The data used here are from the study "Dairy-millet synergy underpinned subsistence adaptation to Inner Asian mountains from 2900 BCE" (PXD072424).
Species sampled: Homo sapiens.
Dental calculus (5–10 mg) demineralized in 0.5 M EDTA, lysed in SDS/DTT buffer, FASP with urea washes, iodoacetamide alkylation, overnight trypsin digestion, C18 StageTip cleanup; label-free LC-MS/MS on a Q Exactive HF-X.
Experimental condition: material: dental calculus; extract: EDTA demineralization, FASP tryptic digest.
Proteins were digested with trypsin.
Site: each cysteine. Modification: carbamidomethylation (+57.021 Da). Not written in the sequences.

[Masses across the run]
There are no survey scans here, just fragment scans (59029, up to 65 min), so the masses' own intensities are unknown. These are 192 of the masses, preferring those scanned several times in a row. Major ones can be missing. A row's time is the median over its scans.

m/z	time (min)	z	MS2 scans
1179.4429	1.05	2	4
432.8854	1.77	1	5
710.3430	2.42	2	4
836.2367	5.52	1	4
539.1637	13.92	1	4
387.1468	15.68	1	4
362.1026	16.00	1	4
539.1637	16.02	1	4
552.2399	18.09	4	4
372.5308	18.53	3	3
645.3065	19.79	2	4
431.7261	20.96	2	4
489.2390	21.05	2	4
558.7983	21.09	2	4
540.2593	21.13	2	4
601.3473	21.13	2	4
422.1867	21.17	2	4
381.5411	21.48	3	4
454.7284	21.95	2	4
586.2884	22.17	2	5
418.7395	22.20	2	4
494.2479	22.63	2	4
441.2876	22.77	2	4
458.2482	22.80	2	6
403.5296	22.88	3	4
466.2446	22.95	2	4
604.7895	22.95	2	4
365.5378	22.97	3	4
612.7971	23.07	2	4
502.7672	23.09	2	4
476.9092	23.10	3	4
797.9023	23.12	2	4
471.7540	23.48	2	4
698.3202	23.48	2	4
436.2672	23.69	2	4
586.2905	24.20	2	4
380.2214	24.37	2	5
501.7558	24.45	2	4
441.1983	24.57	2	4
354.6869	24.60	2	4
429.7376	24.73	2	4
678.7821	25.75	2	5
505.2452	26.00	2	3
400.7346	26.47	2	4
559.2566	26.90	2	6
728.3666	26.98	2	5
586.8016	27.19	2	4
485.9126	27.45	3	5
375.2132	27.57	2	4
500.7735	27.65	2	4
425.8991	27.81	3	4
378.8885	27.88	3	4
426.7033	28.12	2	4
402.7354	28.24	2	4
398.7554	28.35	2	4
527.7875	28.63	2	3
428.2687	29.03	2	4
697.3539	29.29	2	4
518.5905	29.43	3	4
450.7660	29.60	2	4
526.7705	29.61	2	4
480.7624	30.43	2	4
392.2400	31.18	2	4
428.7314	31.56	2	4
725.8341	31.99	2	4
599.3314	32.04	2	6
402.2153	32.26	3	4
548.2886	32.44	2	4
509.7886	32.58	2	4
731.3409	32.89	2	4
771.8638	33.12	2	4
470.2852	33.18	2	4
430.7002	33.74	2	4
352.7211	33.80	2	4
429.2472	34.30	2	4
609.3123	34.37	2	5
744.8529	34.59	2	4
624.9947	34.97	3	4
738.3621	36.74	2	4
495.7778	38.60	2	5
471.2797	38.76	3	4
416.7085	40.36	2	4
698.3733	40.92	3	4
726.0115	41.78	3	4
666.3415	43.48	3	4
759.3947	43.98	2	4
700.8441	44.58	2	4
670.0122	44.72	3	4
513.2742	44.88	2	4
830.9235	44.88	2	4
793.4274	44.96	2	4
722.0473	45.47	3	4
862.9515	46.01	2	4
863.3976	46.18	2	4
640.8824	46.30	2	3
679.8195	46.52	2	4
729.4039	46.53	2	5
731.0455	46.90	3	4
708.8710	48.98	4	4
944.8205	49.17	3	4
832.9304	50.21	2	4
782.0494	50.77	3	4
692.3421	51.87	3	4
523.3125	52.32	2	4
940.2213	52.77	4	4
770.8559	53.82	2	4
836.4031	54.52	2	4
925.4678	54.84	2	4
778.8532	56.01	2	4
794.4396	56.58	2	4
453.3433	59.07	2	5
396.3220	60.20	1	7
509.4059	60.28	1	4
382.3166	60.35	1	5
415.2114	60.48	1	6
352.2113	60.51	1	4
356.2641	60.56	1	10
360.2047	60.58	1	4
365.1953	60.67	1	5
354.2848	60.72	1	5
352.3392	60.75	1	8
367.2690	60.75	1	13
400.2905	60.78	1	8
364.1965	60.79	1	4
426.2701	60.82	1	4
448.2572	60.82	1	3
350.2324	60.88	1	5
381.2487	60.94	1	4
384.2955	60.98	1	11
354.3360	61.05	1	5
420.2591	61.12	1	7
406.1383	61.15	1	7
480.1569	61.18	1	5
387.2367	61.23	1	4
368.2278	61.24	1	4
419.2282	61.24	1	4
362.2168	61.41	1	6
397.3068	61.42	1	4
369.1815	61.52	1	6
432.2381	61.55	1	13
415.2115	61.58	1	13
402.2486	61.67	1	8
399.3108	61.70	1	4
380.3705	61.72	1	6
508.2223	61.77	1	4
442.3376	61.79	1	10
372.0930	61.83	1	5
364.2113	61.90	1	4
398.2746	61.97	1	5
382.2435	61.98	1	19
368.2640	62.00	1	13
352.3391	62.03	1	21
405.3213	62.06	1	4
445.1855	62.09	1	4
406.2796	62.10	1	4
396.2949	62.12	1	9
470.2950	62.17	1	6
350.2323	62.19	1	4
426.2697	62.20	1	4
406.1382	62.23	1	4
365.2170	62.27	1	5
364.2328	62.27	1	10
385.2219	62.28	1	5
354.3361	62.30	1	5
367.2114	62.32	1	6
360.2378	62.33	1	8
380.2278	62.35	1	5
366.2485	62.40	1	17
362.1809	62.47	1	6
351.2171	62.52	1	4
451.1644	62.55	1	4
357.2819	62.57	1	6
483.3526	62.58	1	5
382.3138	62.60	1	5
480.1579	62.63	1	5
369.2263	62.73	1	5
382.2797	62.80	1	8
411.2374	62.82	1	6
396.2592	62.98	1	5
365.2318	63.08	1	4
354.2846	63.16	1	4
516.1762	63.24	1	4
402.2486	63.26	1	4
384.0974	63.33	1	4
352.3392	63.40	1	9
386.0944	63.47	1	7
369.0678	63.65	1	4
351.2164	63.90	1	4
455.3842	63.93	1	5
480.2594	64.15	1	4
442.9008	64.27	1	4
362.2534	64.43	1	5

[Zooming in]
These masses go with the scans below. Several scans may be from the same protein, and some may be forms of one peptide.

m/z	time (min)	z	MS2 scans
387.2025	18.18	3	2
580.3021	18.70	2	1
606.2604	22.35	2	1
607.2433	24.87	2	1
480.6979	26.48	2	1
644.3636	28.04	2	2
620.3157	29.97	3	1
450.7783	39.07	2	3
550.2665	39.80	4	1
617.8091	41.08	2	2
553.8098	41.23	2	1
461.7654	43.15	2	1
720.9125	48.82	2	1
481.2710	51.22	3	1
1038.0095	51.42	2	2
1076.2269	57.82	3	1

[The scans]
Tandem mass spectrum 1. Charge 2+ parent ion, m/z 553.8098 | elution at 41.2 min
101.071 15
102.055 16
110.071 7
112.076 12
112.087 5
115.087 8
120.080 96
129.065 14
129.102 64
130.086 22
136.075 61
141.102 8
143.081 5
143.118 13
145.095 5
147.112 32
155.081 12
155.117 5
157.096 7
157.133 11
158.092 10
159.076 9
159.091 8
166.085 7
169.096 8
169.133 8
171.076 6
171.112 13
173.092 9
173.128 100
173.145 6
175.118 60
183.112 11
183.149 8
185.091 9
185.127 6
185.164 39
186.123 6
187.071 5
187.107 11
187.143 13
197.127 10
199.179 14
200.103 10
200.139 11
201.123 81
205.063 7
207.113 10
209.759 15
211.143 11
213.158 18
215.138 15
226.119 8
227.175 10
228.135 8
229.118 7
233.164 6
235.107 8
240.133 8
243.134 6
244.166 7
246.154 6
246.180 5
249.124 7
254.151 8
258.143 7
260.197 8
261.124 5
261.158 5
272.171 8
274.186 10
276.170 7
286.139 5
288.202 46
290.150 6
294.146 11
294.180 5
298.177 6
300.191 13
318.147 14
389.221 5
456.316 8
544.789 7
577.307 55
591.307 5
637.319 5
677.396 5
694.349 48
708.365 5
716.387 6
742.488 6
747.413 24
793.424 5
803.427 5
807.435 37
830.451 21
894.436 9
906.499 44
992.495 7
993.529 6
What each peak is: R-NH3 immonium (112.087); Y immonium (136.075); y1-NH3 (158.092); a2 (173.128); y1 (175.118); b2-H2O (183.112); b2 (201.123); y2 (288.202); b3 (300.191); y6 (694.349); y7 (807.435); y8 (906.499)
Possible identities: {"TVVLGAYDLR": "very likely"}
From: Azurocidin (AZU1, P20160)

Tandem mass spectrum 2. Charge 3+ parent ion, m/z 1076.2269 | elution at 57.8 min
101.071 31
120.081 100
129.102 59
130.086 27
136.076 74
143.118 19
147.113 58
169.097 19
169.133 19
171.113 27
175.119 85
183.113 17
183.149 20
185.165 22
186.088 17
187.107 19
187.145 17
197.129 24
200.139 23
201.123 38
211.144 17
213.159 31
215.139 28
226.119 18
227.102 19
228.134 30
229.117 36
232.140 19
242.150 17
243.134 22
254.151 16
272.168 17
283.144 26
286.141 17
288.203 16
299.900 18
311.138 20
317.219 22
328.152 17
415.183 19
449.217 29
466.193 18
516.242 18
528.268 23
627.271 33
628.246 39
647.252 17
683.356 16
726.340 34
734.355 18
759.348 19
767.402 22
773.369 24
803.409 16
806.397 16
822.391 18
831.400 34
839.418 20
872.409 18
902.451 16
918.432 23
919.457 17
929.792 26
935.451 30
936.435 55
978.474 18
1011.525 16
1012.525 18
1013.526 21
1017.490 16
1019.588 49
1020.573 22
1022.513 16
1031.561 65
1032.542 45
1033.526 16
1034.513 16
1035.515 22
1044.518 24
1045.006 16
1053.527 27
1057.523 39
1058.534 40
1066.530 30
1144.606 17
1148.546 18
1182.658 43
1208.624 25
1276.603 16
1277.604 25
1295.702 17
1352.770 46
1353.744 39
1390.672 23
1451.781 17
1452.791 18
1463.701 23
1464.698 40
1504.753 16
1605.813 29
What each peak is: Q immonium (101.071); y1-H2O (129.102); y1-NH3 (130.086); Y immonium (136.076); y1 (147.113); a2 (201.123); b2 (229.117); b3 (286.141); y3 (317.219); b4 (415.183); b5 (528.268); int PSQEGQ (627.271); b8 (773.369); b9-H2O (918.432); b9 (936.435); y9 (1019.588); y10 (1182.658); y12 (1352.770)
Possible identities: {"LDGQ[+0.9840]ISSAYPSQEGQVLVGIYGQYQLLGIK isolated at M+1": "very likely"}
From: Pancreatic adenocarcinoma up-regulated factor (ZG16B, Q96DA0)

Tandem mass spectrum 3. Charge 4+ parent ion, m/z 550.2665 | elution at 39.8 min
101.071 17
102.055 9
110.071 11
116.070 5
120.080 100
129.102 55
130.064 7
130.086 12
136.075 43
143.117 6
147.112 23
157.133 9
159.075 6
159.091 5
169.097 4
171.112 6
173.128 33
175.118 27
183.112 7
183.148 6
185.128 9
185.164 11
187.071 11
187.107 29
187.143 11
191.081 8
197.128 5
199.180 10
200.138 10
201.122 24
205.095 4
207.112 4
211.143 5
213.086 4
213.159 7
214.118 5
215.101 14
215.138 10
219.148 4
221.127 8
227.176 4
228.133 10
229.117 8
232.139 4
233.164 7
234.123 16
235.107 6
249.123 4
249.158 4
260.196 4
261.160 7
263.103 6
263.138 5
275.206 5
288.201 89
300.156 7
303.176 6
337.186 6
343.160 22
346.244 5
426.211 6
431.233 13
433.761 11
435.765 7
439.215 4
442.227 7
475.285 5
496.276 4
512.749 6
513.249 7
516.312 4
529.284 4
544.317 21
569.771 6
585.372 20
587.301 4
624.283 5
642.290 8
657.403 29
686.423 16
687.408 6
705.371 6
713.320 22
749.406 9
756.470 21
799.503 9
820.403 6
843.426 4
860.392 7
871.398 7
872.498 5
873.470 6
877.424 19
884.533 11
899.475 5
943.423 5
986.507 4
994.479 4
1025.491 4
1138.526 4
What each peak is: Q immonium (101.071); E immonium (102.055); Y immonium (136.075); y1 (175.118); b2-NH3 (183.112); b2 (200.138); y2 (303.176); y5^2 (337.186); y3 (431.233); y4 (544.317); y8 (994.479)
Possible identities: {"KAYSDPSTGEPATYGELQQR": "very likely"}
From: Plectin (PLEC, Q15149)

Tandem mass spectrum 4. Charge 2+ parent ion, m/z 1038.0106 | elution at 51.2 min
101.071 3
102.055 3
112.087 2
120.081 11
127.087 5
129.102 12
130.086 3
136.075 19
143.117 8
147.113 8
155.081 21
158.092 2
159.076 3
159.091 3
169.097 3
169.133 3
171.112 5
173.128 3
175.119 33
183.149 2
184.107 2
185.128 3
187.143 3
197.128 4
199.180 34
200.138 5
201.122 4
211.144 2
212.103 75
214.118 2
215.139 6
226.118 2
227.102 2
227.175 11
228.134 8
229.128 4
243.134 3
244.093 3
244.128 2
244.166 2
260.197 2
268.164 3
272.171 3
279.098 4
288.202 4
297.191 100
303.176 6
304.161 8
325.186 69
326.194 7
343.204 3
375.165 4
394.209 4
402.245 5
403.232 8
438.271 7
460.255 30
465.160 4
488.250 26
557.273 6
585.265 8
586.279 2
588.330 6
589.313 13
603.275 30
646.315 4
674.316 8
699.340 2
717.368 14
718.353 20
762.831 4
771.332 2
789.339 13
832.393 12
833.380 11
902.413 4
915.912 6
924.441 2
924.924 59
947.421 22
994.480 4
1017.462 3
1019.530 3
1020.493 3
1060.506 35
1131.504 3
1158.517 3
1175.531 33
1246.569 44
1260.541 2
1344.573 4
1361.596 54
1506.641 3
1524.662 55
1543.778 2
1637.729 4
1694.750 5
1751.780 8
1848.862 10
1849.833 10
What each peak is: E immonium (102.055); R-NH3 immonium (112.087); int PG-CO (127.087); Y immonium (136.075); int GI-CO (143.117); int PG (155.081); y1-NH3 (158.092); W immonium (159.091); int GI (171.112); y1 (175.119); int IP-CO (183.149); a2 (199.180); int LN-CO (200.138); int IP (211.144); int PGG (212.103); b2 (227.175); int LN (228.134); int IPG (268.164); int YN[+0.9840] (279.098); y2 (304.161); int IPGG (325.186); y3 (403.232); b5 (438.271); int YN[+0.9840]AD (465.160); int PGGIY (488.250); y4 (589.313); int PGGIYN[+0.9840] (603.275); y5 (718.353); y12^2 (762.831); y6 (833.380); y16-H2O^2 (915.912); y16^2 (924.924); y7 (947.421); y8 (1060.506); y9-NH3 (1158.517); y9 (1175.531); y10 (1246.569); y11-NH3 (1344.573); y11 (1361.596); y12-H2O (1506.641); y12 (1524.662); y13 (1637.729); y14 (1694.750); y15 (1751.780)
Possible identities: {"IIPGGIYN[+0.9840]ADLNDEWVQ[+0.9840]R": "toss-up", "IIPGGIYN[+0.9840]ADLN[+0.9840]DEWVQR": "toss-up"}
These differ only in where the modification sits.
From: Cystatin-SN (CST1, P01037)

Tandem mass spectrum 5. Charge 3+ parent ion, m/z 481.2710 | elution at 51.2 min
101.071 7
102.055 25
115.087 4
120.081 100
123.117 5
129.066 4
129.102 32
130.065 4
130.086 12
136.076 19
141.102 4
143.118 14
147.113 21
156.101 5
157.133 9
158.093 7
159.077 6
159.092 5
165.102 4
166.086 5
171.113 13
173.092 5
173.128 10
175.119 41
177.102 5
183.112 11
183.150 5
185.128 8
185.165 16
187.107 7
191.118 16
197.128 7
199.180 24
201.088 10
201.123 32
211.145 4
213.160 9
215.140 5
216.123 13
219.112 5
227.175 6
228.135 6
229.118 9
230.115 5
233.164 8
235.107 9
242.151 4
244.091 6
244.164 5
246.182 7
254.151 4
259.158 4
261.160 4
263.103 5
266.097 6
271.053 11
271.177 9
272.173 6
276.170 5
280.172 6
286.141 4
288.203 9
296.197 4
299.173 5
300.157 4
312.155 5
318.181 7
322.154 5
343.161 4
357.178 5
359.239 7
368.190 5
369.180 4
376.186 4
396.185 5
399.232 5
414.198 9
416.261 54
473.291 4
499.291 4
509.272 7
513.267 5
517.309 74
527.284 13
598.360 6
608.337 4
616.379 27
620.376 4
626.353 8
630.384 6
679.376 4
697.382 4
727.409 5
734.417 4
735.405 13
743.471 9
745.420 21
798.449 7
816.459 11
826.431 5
What each peak is: a2 (143.118); y1-NH3 (158.093); b2 (171.113); y1 (175.119); int GLG (228.135); int TGA (230.115); int LGA (242.151); int GAD (244.091); y5^2 (259.158); y2-NH3 (271.177); int ADV (286.141); y2 (288.203); int GLGA (299.173); int VAQ[+0.9840] (300.157); int GADV (343.161); int LGAD (357.178); y3 (359.239); y4-NH3 (399.232); y4 (416.261); b6-H2O (509.272); y5 (517.309); b6 (527.284); a7 (598.360); b7-H2O (608.337); y6 (616.379); b7 (626.353); b8-H2O (679.376); b8 (697.382); y7-H2O (727.409); y7 (745.420); y8-H2O (798.449); y8 (816.459); b9 (826.431)
Possible identities: {"LGLGADVAQ[+0.9840]VTGALR": "near certain"}
From: Matrix metalloproteinase-9 (MMP9, P14780)

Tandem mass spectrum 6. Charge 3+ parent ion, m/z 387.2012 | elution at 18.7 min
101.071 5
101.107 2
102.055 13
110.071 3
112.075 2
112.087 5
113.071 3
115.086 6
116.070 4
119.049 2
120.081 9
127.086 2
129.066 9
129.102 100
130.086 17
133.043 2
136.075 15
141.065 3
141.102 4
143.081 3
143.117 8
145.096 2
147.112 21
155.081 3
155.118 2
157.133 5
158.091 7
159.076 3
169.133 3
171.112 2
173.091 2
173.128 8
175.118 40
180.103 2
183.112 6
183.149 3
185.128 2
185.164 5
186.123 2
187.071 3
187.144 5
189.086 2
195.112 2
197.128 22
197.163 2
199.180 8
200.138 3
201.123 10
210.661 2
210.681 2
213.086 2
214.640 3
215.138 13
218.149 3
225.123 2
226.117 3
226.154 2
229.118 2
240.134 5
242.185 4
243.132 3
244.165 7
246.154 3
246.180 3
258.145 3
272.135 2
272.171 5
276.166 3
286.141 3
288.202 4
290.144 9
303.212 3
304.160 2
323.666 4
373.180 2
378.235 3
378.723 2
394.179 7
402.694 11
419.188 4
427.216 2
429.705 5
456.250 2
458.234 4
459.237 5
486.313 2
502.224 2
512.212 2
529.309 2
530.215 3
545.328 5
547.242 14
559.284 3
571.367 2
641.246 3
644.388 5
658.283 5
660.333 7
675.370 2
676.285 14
What each peak is: Q immonium (101.071); K immonium (101.107); a1 (102.055); R-NH3 immonium (112.087); y1-NH3 (158.091); y1 (175.118); a2 (215.138); b2-H2O (225.123); b2 (243.132); y2-H2O (272.135); y2 (290.144); y6-NH3^2 (394.179); y6^2 (402.694); y3 (419.188); b7-NH3^2 (427.216); y7^2 (459.237); y4-NH3 (530.215); y4 (547.242); y5-H2O (658.283); y5 (676.285)
Possible identities: {"EILKEQEN[+0.9840]R": "near certain"}
From: Parkinson disease protein 7 (PARK7, Q99497)

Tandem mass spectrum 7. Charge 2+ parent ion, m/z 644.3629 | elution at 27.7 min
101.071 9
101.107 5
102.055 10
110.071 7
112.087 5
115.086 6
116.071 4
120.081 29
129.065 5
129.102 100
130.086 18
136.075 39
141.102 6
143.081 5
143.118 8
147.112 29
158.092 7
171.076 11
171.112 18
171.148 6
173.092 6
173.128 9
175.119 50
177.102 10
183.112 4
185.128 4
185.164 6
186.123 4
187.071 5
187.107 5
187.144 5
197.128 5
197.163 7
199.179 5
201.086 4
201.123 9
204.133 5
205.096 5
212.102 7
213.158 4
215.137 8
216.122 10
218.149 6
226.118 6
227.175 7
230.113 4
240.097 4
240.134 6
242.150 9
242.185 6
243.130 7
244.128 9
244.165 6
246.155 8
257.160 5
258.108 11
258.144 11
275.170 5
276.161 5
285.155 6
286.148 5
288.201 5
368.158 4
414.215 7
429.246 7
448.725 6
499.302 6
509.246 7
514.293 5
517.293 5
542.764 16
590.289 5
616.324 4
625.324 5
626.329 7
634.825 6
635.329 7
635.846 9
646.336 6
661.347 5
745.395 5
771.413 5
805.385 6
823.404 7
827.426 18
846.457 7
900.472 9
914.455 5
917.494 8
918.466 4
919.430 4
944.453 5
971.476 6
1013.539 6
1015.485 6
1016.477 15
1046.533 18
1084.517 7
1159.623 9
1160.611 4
What each peak is: Q immonium (101.071); a1 (101.107); E immonium (102.055); y1-H2O (129.102); y1-NH3 (130.086); y1 (147.112); b2 (242.185); y2-H2O (257.160); y2-NH3 (258.144); y2 (275.170); y4 (517.293); p-NH3^2 (635.846); y5 (646.336); y6 (745.395); b7 (771.413); y7 (846.457); b8 (900.472); y8 (917.494); b9 (1013.539); y9 (1046.533); y10 (1159.623)
Possible identities: {"KLQ[+0.9840]ATVQ[+0.9840]ELQK": "near certain"}
From: Coronin-1A (CORO1A, P31146)

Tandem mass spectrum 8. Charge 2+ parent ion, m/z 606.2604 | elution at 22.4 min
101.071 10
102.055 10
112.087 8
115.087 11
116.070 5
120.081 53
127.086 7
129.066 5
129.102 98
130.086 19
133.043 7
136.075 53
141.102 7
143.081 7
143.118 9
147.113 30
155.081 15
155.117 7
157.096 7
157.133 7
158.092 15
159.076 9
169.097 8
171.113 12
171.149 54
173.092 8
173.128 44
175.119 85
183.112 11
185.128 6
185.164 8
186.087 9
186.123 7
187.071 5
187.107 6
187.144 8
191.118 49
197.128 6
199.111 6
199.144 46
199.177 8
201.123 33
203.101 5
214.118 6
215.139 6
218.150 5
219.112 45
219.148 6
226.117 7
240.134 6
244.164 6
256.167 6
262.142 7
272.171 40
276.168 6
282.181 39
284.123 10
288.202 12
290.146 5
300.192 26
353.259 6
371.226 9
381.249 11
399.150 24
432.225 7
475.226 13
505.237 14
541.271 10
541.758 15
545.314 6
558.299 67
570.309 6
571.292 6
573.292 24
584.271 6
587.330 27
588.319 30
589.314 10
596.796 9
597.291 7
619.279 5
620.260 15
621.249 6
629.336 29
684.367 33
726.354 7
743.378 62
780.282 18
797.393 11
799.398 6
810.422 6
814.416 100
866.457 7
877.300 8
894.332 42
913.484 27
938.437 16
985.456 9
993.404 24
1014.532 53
What each peak is: E immonium (102.055); R-NH3 immonium (112.087); F immonium (120.081); C(cam) immonium (133.043); y1-NH3 (158.092); y1 (175.119); a2 (191.118); b2 (219.112); b4 (432.225); y4 (505.237); y5 (620.260); y6 (780.282); y7-NH3 (877.300); y7 (894.332); y8 (993.404)
Possible identities: {"AFVNCDENSR": "near certain"}
From: Polymeric immunoglobulin receptor (PIGR, P01833)

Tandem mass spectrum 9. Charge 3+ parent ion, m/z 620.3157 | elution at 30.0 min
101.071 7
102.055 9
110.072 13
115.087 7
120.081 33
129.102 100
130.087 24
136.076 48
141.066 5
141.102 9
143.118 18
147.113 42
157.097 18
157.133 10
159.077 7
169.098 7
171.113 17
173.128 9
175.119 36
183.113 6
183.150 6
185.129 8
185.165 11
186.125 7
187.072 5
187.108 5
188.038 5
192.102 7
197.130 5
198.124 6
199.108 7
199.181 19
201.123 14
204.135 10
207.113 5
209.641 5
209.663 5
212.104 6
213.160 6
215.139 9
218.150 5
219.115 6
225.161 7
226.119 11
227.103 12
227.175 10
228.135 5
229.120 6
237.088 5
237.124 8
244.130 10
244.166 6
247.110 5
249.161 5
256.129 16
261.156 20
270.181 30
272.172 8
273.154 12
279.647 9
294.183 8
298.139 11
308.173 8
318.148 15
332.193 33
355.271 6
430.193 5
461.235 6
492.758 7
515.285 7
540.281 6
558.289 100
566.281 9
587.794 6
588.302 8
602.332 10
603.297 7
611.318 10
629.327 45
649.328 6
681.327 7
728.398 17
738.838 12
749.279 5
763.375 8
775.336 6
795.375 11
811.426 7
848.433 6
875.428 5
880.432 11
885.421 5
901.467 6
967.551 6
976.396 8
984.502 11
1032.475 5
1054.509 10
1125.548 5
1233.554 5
What each peak is: F immonium (120.081); y1-H2O (129.102); y1-NH3 (130.087); y1 (147.113); a2 (185.165); y3^2 (204.135); b2 (213.160); y2 (294.183); y8^2 (492.758); y9^2 (566.281); b7 (728.398); y12^2 (738.838); y15-CH4SO^2 (848.433); b8 (875.428); y15^2 (880.432); y8 (984.502)
Possible identities: {"VIAVVMDM[+15.9949]FTDVDIFK": "very likely", "VIAVVM[+15.9949]DMFTDVDIFK": "long shot"}
These differ only in where the modification sits.
From: Protein FAM83G (FAM83G, A6ND36)

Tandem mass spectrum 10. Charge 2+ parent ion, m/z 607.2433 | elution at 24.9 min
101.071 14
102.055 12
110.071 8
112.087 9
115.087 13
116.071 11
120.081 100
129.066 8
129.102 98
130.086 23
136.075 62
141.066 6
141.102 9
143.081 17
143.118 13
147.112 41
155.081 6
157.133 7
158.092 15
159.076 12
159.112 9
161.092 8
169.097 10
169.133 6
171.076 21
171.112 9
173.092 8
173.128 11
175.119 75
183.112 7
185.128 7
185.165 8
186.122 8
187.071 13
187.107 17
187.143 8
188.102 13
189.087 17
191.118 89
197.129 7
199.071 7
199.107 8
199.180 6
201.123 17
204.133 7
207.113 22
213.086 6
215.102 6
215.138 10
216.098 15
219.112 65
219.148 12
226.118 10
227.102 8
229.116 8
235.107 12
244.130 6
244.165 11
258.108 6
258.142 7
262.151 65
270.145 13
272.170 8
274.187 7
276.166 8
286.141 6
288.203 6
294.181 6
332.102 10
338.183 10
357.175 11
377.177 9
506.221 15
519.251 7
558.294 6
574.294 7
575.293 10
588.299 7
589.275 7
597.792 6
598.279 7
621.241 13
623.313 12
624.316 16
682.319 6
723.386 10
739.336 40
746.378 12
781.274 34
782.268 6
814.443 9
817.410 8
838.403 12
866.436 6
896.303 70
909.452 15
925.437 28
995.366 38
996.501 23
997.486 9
Against scan 8, this peptide measures about 1.97 Da heavier. The peaks in common include scan 8's b2 and y1. Shifted by that mass: scan 8's y7 to 896.303, y8 to 995.366.
What each peak is: E immonium (102.055); R-NH3 immonium (112.087); F immonium (120.081); y1-NH3 (158.092); y1 (175.119); a2 (191.118); b2 (219.112); y2 (262.151); y3 (377.177); y4 (506.221); y5 (621.241); y6 (781.274); y7 (896.303); y8 (995.366)
Possible identities: {"AFVN[+0.9840]CDEN[+0.9840]SR": "near certain"}
From: Polymeric immunoglobulin receptor (PIGR, P01833)

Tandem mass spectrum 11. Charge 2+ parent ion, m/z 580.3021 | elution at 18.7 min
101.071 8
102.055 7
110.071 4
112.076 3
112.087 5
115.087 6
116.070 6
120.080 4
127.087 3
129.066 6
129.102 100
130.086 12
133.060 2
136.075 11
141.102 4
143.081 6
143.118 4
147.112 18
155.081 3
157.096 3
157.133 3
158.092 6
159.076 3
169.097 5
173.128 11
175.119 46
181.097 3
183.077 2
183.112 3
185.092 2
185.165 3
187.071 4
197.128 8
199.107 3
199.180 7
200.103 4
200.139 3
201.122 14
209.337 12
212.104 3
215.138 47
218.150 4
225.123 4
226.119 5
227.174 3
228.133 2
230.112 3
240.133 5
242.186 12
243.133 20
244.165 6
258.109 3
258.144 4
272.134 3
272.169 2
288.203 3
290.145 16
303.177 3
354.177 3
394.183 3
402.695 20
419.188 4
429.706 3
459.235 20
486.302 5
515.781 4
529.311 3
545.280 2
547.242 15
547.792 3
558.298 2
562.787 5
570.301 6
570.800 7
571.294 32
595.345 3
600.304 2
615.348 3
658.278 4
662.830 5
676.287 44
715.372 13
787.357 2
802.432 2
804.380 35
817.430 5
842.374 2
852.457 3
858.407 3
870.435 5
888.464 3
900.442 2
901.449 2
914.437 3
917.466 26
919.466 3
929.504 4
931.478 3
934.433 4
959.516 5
Same neutral mass as scan 6, in a different charge state and at about the same time. Recurring here: scan 6's b2, y1, y2, y3, y4, y5, y6^2 and y7^2.
What each peak is: Q immonium (101.071); a1 (102.055); R-NH3 immonium (112.087); y1-NH3 (158.092); y1 (175.119); int IL-CO (199.180); a2 (215.138); b2-H2O (225.123); int IL (227.174); int EQ-CO (230.112); int KE-H2O (240.133); int LK (242.186); b2 (243.133); int EQ (258.109); int KE (258.144); y2-H2O (272.134); y2 (290.145); y6-NH3^2 (394.183); y6^2 (402.695); y3 (419.188); y7^2 (459.235); y8^2 (515.781); y4 (547.242); p-H2O^2 (571.294); b5-H2O (595.345); y5-H2O (658.278); y5 (676.287); y6-NH3 (787.357); y6 (804.380); y7-NH3 (900.442); y7-NH3 13C (901.449); y7 (917.466)
Possible identities: {"EILKEQEN[+0.9840]R": "near certain"}
From: Parkinson disease protein 7 (PARK7, Q99497)

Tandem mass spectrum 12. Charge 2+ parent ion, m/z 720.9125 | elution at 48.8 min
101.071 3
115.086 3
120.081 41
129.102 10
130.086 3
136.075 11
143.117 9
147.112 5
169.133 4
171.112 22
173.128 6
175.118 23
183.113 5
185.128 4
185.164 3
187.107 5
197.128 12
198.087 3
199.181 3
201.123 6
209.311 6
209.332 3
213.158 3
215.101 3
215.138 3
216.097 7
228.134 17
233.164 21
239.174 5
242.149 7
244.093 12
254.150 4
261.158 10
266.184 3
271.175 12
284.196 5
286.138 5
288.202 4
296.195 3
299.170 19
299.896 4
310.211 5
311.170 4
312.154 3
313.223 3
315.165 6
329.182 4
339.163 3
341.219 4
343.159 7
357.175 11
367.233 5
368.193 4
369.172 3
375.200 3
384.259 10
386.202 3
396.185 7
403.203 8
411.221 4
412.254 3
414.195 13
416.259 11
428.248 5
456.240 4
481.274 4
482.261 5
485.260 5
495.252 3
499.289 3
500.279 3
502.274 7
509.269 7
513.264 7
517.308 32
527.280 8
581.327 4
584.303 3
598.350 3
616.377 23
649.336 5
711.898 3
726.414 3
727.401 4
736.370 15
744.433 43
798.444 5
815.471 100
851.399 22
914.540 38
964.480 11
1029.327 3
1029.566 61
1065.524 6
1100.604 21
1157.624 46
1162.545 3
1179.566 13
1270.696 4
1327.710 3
Against scan 5, this peptide measures about 0.98 Da lighter. The peaks in common include scan 5's b2, b6, y1, y2, y4, y5 and y6. Moved by the same mass: scan 5's y7 to 744.433, y8 to 815.471.
What each peak is: Q immonium (101.071); a2 (143.117); b2 (171.112); int VT-CO (173.128); y1 (175.118); int VT-H2O (183.113); int AL (185.128); int DV-CO (187.107); int VT (201.123); int DV (215.101); int QV (228.134); int LGA (242.149); int GAD (244.093); b3-H2O (266.184); y2-NH3 (271.175); b3 (284.196); int ADV (286.138); y2 (288.202); int VAQ (299.170); int QVT-H2O (311.170); a4 (313.223); int QVT (329.182); b4 (341.219); int GADV (343.159); int LGAD (357.175); a5 (384.259); int QVTG (386.202); b5 (412.254); int DVAQ (414.195); y4 (416.259); a6 (499.289); y5-NH3 (500.279); b6-H2O (509.269); y5 (517.308); b6 (527.280); y6 (616.377); p-H2O^2 (711.898); y7-NH3 (727.401); y7 (744.433); y8-NH3 (798.444); y8 (815.471); y9 (914.540); y10 (1029.566); y11 (1100.604); y12 (1157.624); y13 (1270.696)
Possible identities: {"LGLGADVAQVTGALR": "near certain"}
From: Matrix metalloproteinase-9 (MMP9, P14780)

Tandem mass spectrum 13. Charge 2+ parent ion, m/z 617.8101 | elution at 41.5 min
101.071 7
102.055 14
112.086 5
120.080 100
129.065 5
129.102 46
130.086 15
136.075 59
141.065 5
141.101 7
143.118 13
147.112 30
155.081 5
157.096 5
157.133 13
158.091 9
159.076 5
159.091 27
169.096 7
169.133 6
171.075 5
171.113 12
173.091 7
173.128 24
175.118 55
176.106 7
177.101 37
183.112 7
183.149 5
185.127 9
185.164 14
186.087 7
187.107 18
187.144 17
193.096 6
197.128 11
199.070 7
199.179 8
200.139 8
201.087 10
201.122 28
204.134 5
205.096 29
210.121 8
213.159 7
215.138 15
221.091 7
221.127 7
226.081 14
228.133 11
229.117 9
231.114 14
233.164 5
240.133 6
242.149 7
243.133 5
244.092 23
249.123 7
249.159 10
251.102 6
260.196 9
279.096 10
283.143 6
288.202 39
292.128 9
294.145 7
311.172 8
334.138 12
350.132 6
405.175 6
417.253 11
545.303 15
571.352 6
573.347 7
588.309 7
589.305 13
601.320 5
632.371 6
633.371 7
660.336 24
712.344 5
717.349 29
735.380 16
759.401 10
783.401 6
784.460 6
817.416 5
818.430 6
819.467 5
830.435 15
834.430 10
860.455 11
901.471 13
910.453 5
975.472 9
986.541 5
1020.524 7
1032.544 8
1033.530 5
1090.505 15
What each peak is: R-NH3 immonium (112.086); F immonium (120.080); y1-NH3 (158.091); y1 (175.118); a2 (177.101); b2 (205.096); int ALG (242.149); int GDA (244.092); y2 (288.202); b3 (334.138); b4 (405.175); y5 (545.303); y7 (717.349); y8 (830.435); y9 (901.471)
Possible identities: {"GFQ[+0.9840]ALGDAADIR": "near certain"}
From: Metalloproteinase inhibitor 1 (TIMP1, P01033)

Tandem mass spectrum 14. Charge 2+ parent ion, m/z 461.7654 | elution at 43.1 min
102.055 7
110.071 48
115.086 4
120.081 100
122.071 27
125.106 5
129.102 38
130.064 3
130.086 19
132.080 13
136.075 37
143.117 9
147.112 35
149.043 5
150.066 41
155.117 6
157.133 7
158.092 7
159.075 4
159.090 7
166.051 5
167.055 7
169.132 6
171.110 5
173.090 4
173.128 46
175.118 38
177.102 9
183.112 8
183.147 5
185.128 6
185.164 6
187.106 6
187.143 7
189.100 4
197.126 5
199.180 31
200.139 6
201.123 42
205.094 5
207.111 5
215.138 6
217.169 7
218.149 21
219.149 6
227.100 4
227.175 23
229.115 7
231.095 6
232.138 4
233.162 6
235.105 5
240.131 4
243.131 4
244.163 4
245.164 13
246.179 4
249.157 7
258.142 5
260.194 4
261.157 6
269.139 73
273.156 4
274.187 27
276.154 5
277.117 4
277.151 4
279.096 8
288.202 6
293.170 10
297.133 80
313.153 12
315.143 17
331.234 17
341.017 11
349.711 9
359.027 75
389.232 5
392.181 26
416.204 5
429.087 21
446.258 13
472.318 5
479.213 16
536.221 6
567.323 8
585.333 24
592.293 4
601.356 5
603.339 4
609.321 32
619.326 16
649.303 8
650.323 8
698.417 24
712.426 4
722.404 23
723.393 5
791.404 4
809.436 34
What each peak is: y1-H2O (129.102); y1-NH3 (130.086); Y immonium (136.075); y1 (147.112); a2 (173.128); b2-H2O (183.112); b2 (201.123); y2 (260.194); y3 (331.234); int IYN[+0.9840] (392.181); y4 (446.258); int SIYN[+0.9840] (479.213); b5 (592.293); y5 (609.321); y6 (722.404); y7 (809.436)
Possible identities: {"LSIYN[+0.9840]ALK": "near certain"}
From: Plectin (PLEC, Q15149)

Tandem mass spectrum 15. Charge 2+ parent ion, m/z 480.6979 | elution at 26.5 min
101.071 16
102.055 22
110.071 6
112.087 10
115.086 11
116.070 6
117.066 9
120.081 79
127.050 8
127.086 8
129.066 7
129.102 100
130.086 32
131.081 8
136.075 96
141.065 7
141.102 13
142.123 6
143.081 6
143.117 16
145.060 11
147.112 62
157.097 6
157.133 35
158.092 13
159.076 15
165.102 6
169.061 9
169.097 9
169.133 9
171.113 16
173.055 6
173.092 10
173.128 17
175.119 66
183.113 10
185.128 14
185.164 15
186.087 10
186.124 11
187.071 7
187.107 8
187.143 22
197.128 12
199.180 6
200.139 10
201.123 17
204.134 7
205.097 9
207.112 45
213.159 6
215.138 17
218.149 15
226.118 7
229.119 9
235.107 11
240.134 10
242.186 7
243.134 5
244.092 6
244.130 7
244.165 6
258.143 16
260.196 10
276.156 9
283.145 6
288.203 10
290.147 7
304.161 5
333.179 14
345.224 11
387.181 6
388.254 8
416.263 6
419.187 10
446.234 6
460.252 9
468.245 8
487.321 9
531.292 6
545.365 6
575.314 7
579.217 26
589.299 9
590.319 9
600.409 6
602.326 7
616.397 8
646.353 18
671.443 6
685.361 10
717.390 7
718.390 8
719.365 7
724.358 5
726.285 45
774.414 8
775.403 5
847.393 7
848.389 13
What each peak is: R-NH3 immonium (112.087); F immonium (120.081); Y immonium (136.075); y1-NH3 (158.092); y1 (175.119); a2 (207.112); b2 (235.107); y2 (290.147); y3 (419.187); y4 (579.217); y5 (726.285)
Possible identities: {"AYFCQ[+0.9840]DR": "near certain"}
From: Matrix metalloproteinase-9 (MMP9, P14780)

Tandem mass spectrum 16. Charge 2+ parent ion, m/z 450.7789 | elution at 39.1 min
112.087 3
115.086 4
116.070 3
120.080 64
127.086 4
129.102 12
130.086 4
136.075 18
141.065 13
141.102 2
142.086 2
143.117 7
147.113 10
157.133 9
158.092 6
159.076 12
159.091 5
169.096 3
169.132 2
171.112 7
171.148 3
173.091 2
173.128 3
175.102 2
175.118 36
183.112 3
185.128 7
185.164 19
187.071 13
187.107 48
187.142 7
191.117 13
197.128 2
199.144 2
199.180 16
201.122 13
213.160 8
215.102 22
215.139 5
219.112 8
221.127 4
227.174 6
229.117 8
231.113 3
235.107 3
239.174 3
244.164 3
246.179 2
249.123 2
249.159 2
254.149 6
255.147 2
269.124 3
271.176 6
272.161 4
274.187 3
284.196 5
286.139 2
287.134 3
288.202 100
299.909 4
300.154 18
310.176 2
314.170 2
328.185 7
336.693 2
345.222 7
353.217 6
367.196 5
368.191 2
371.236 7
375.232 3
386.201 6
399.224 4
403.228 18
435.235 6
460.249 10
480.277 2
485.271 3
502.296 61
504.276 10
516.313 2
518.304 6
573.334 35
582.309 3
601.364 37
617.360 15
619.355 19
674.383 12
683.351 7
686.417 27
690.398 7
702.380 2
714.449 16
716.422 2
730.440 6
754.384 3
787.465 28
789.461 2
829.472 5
What each peak is: R-NH3 immonium (112.087); a1 (143.117); y1-NH3 (158.092); y1 (175.118); y2-NH3 (271.176); b2 (284.196); y2 (288.202); b3-H2O (353.217); y5 (617.360); y6 (730.440)
Possible identities: {"K[+42.0106]LSELLR": "likely", "[+42.0106]-KLSELLR": "long shot"}
These differ only in where the modification sits.
From: Heat shock protein HSP 90-alpha (HSP90AA1, P07900), if the peptide is right

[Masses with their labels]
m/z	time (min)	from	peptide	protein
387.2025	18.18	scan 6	EILKEQEN[+0.9840]R	PARK7
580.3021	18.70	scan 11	EILKEQEN[+0.9840]R	PARK7
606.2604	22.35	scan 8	AFVNCDENSR	PIGR
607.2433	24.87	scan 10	AFVN[+0.9840]CDEN[+0.9840]SR	PIGR
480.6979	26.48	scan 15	AYFCQ[+0.9840]DR	MMP9
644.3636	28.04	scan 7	KLQ[+0.9840]ATVQ[+0.9840]ELQK	CORO1A
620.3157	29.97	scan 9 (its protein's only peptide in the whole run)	VIAVVMDM[+15.9949]FTDVDIFK (site uncertain)	FAM83G (rests on one peptide)
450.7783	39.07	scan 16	K[+42.0106]LSELLR (uncertain)	HSP90AA1, if the peptide is right
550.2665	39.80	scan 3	KAYSDPSTGEPATYGELQQR	PLEC
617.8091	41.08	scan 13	GFQ[+0.9840]ALGDAADIR	TIMP1
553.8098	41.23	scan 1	TVVLGAYDLR	AZU1
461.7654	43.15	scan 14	LSIYN[+0.9840]ALK	PLEC
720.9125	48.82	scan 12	LGLGADVAQVTGALR	MMP9
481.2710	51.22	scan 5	LGLGADVAQ[+0.9840]VTGALR	MMP9
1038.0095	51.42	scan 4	IIPGGIYN[+0.9840]ADLNDEWVQ[+0.9840]R (site uncertain)	CST1
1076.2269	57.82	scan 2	LDGQ[+0.9840]ISSAYPSQEGQVLVGIYGQYQLLGIK isolated at M+1	ZG16B

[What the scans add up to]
- Scans 3 and 14: 2 peptides of Plectin (PLEC, Q15149). These scans cover residues 3175-3182 and 3316-3335 of its 4684 residues.
- Scans 5, 12 and 15: 2 peptides of Matrix metalloproteinase-9 (MMP9, P14780). These scans cover residues 604-618 and 671-677 of its 707 residues.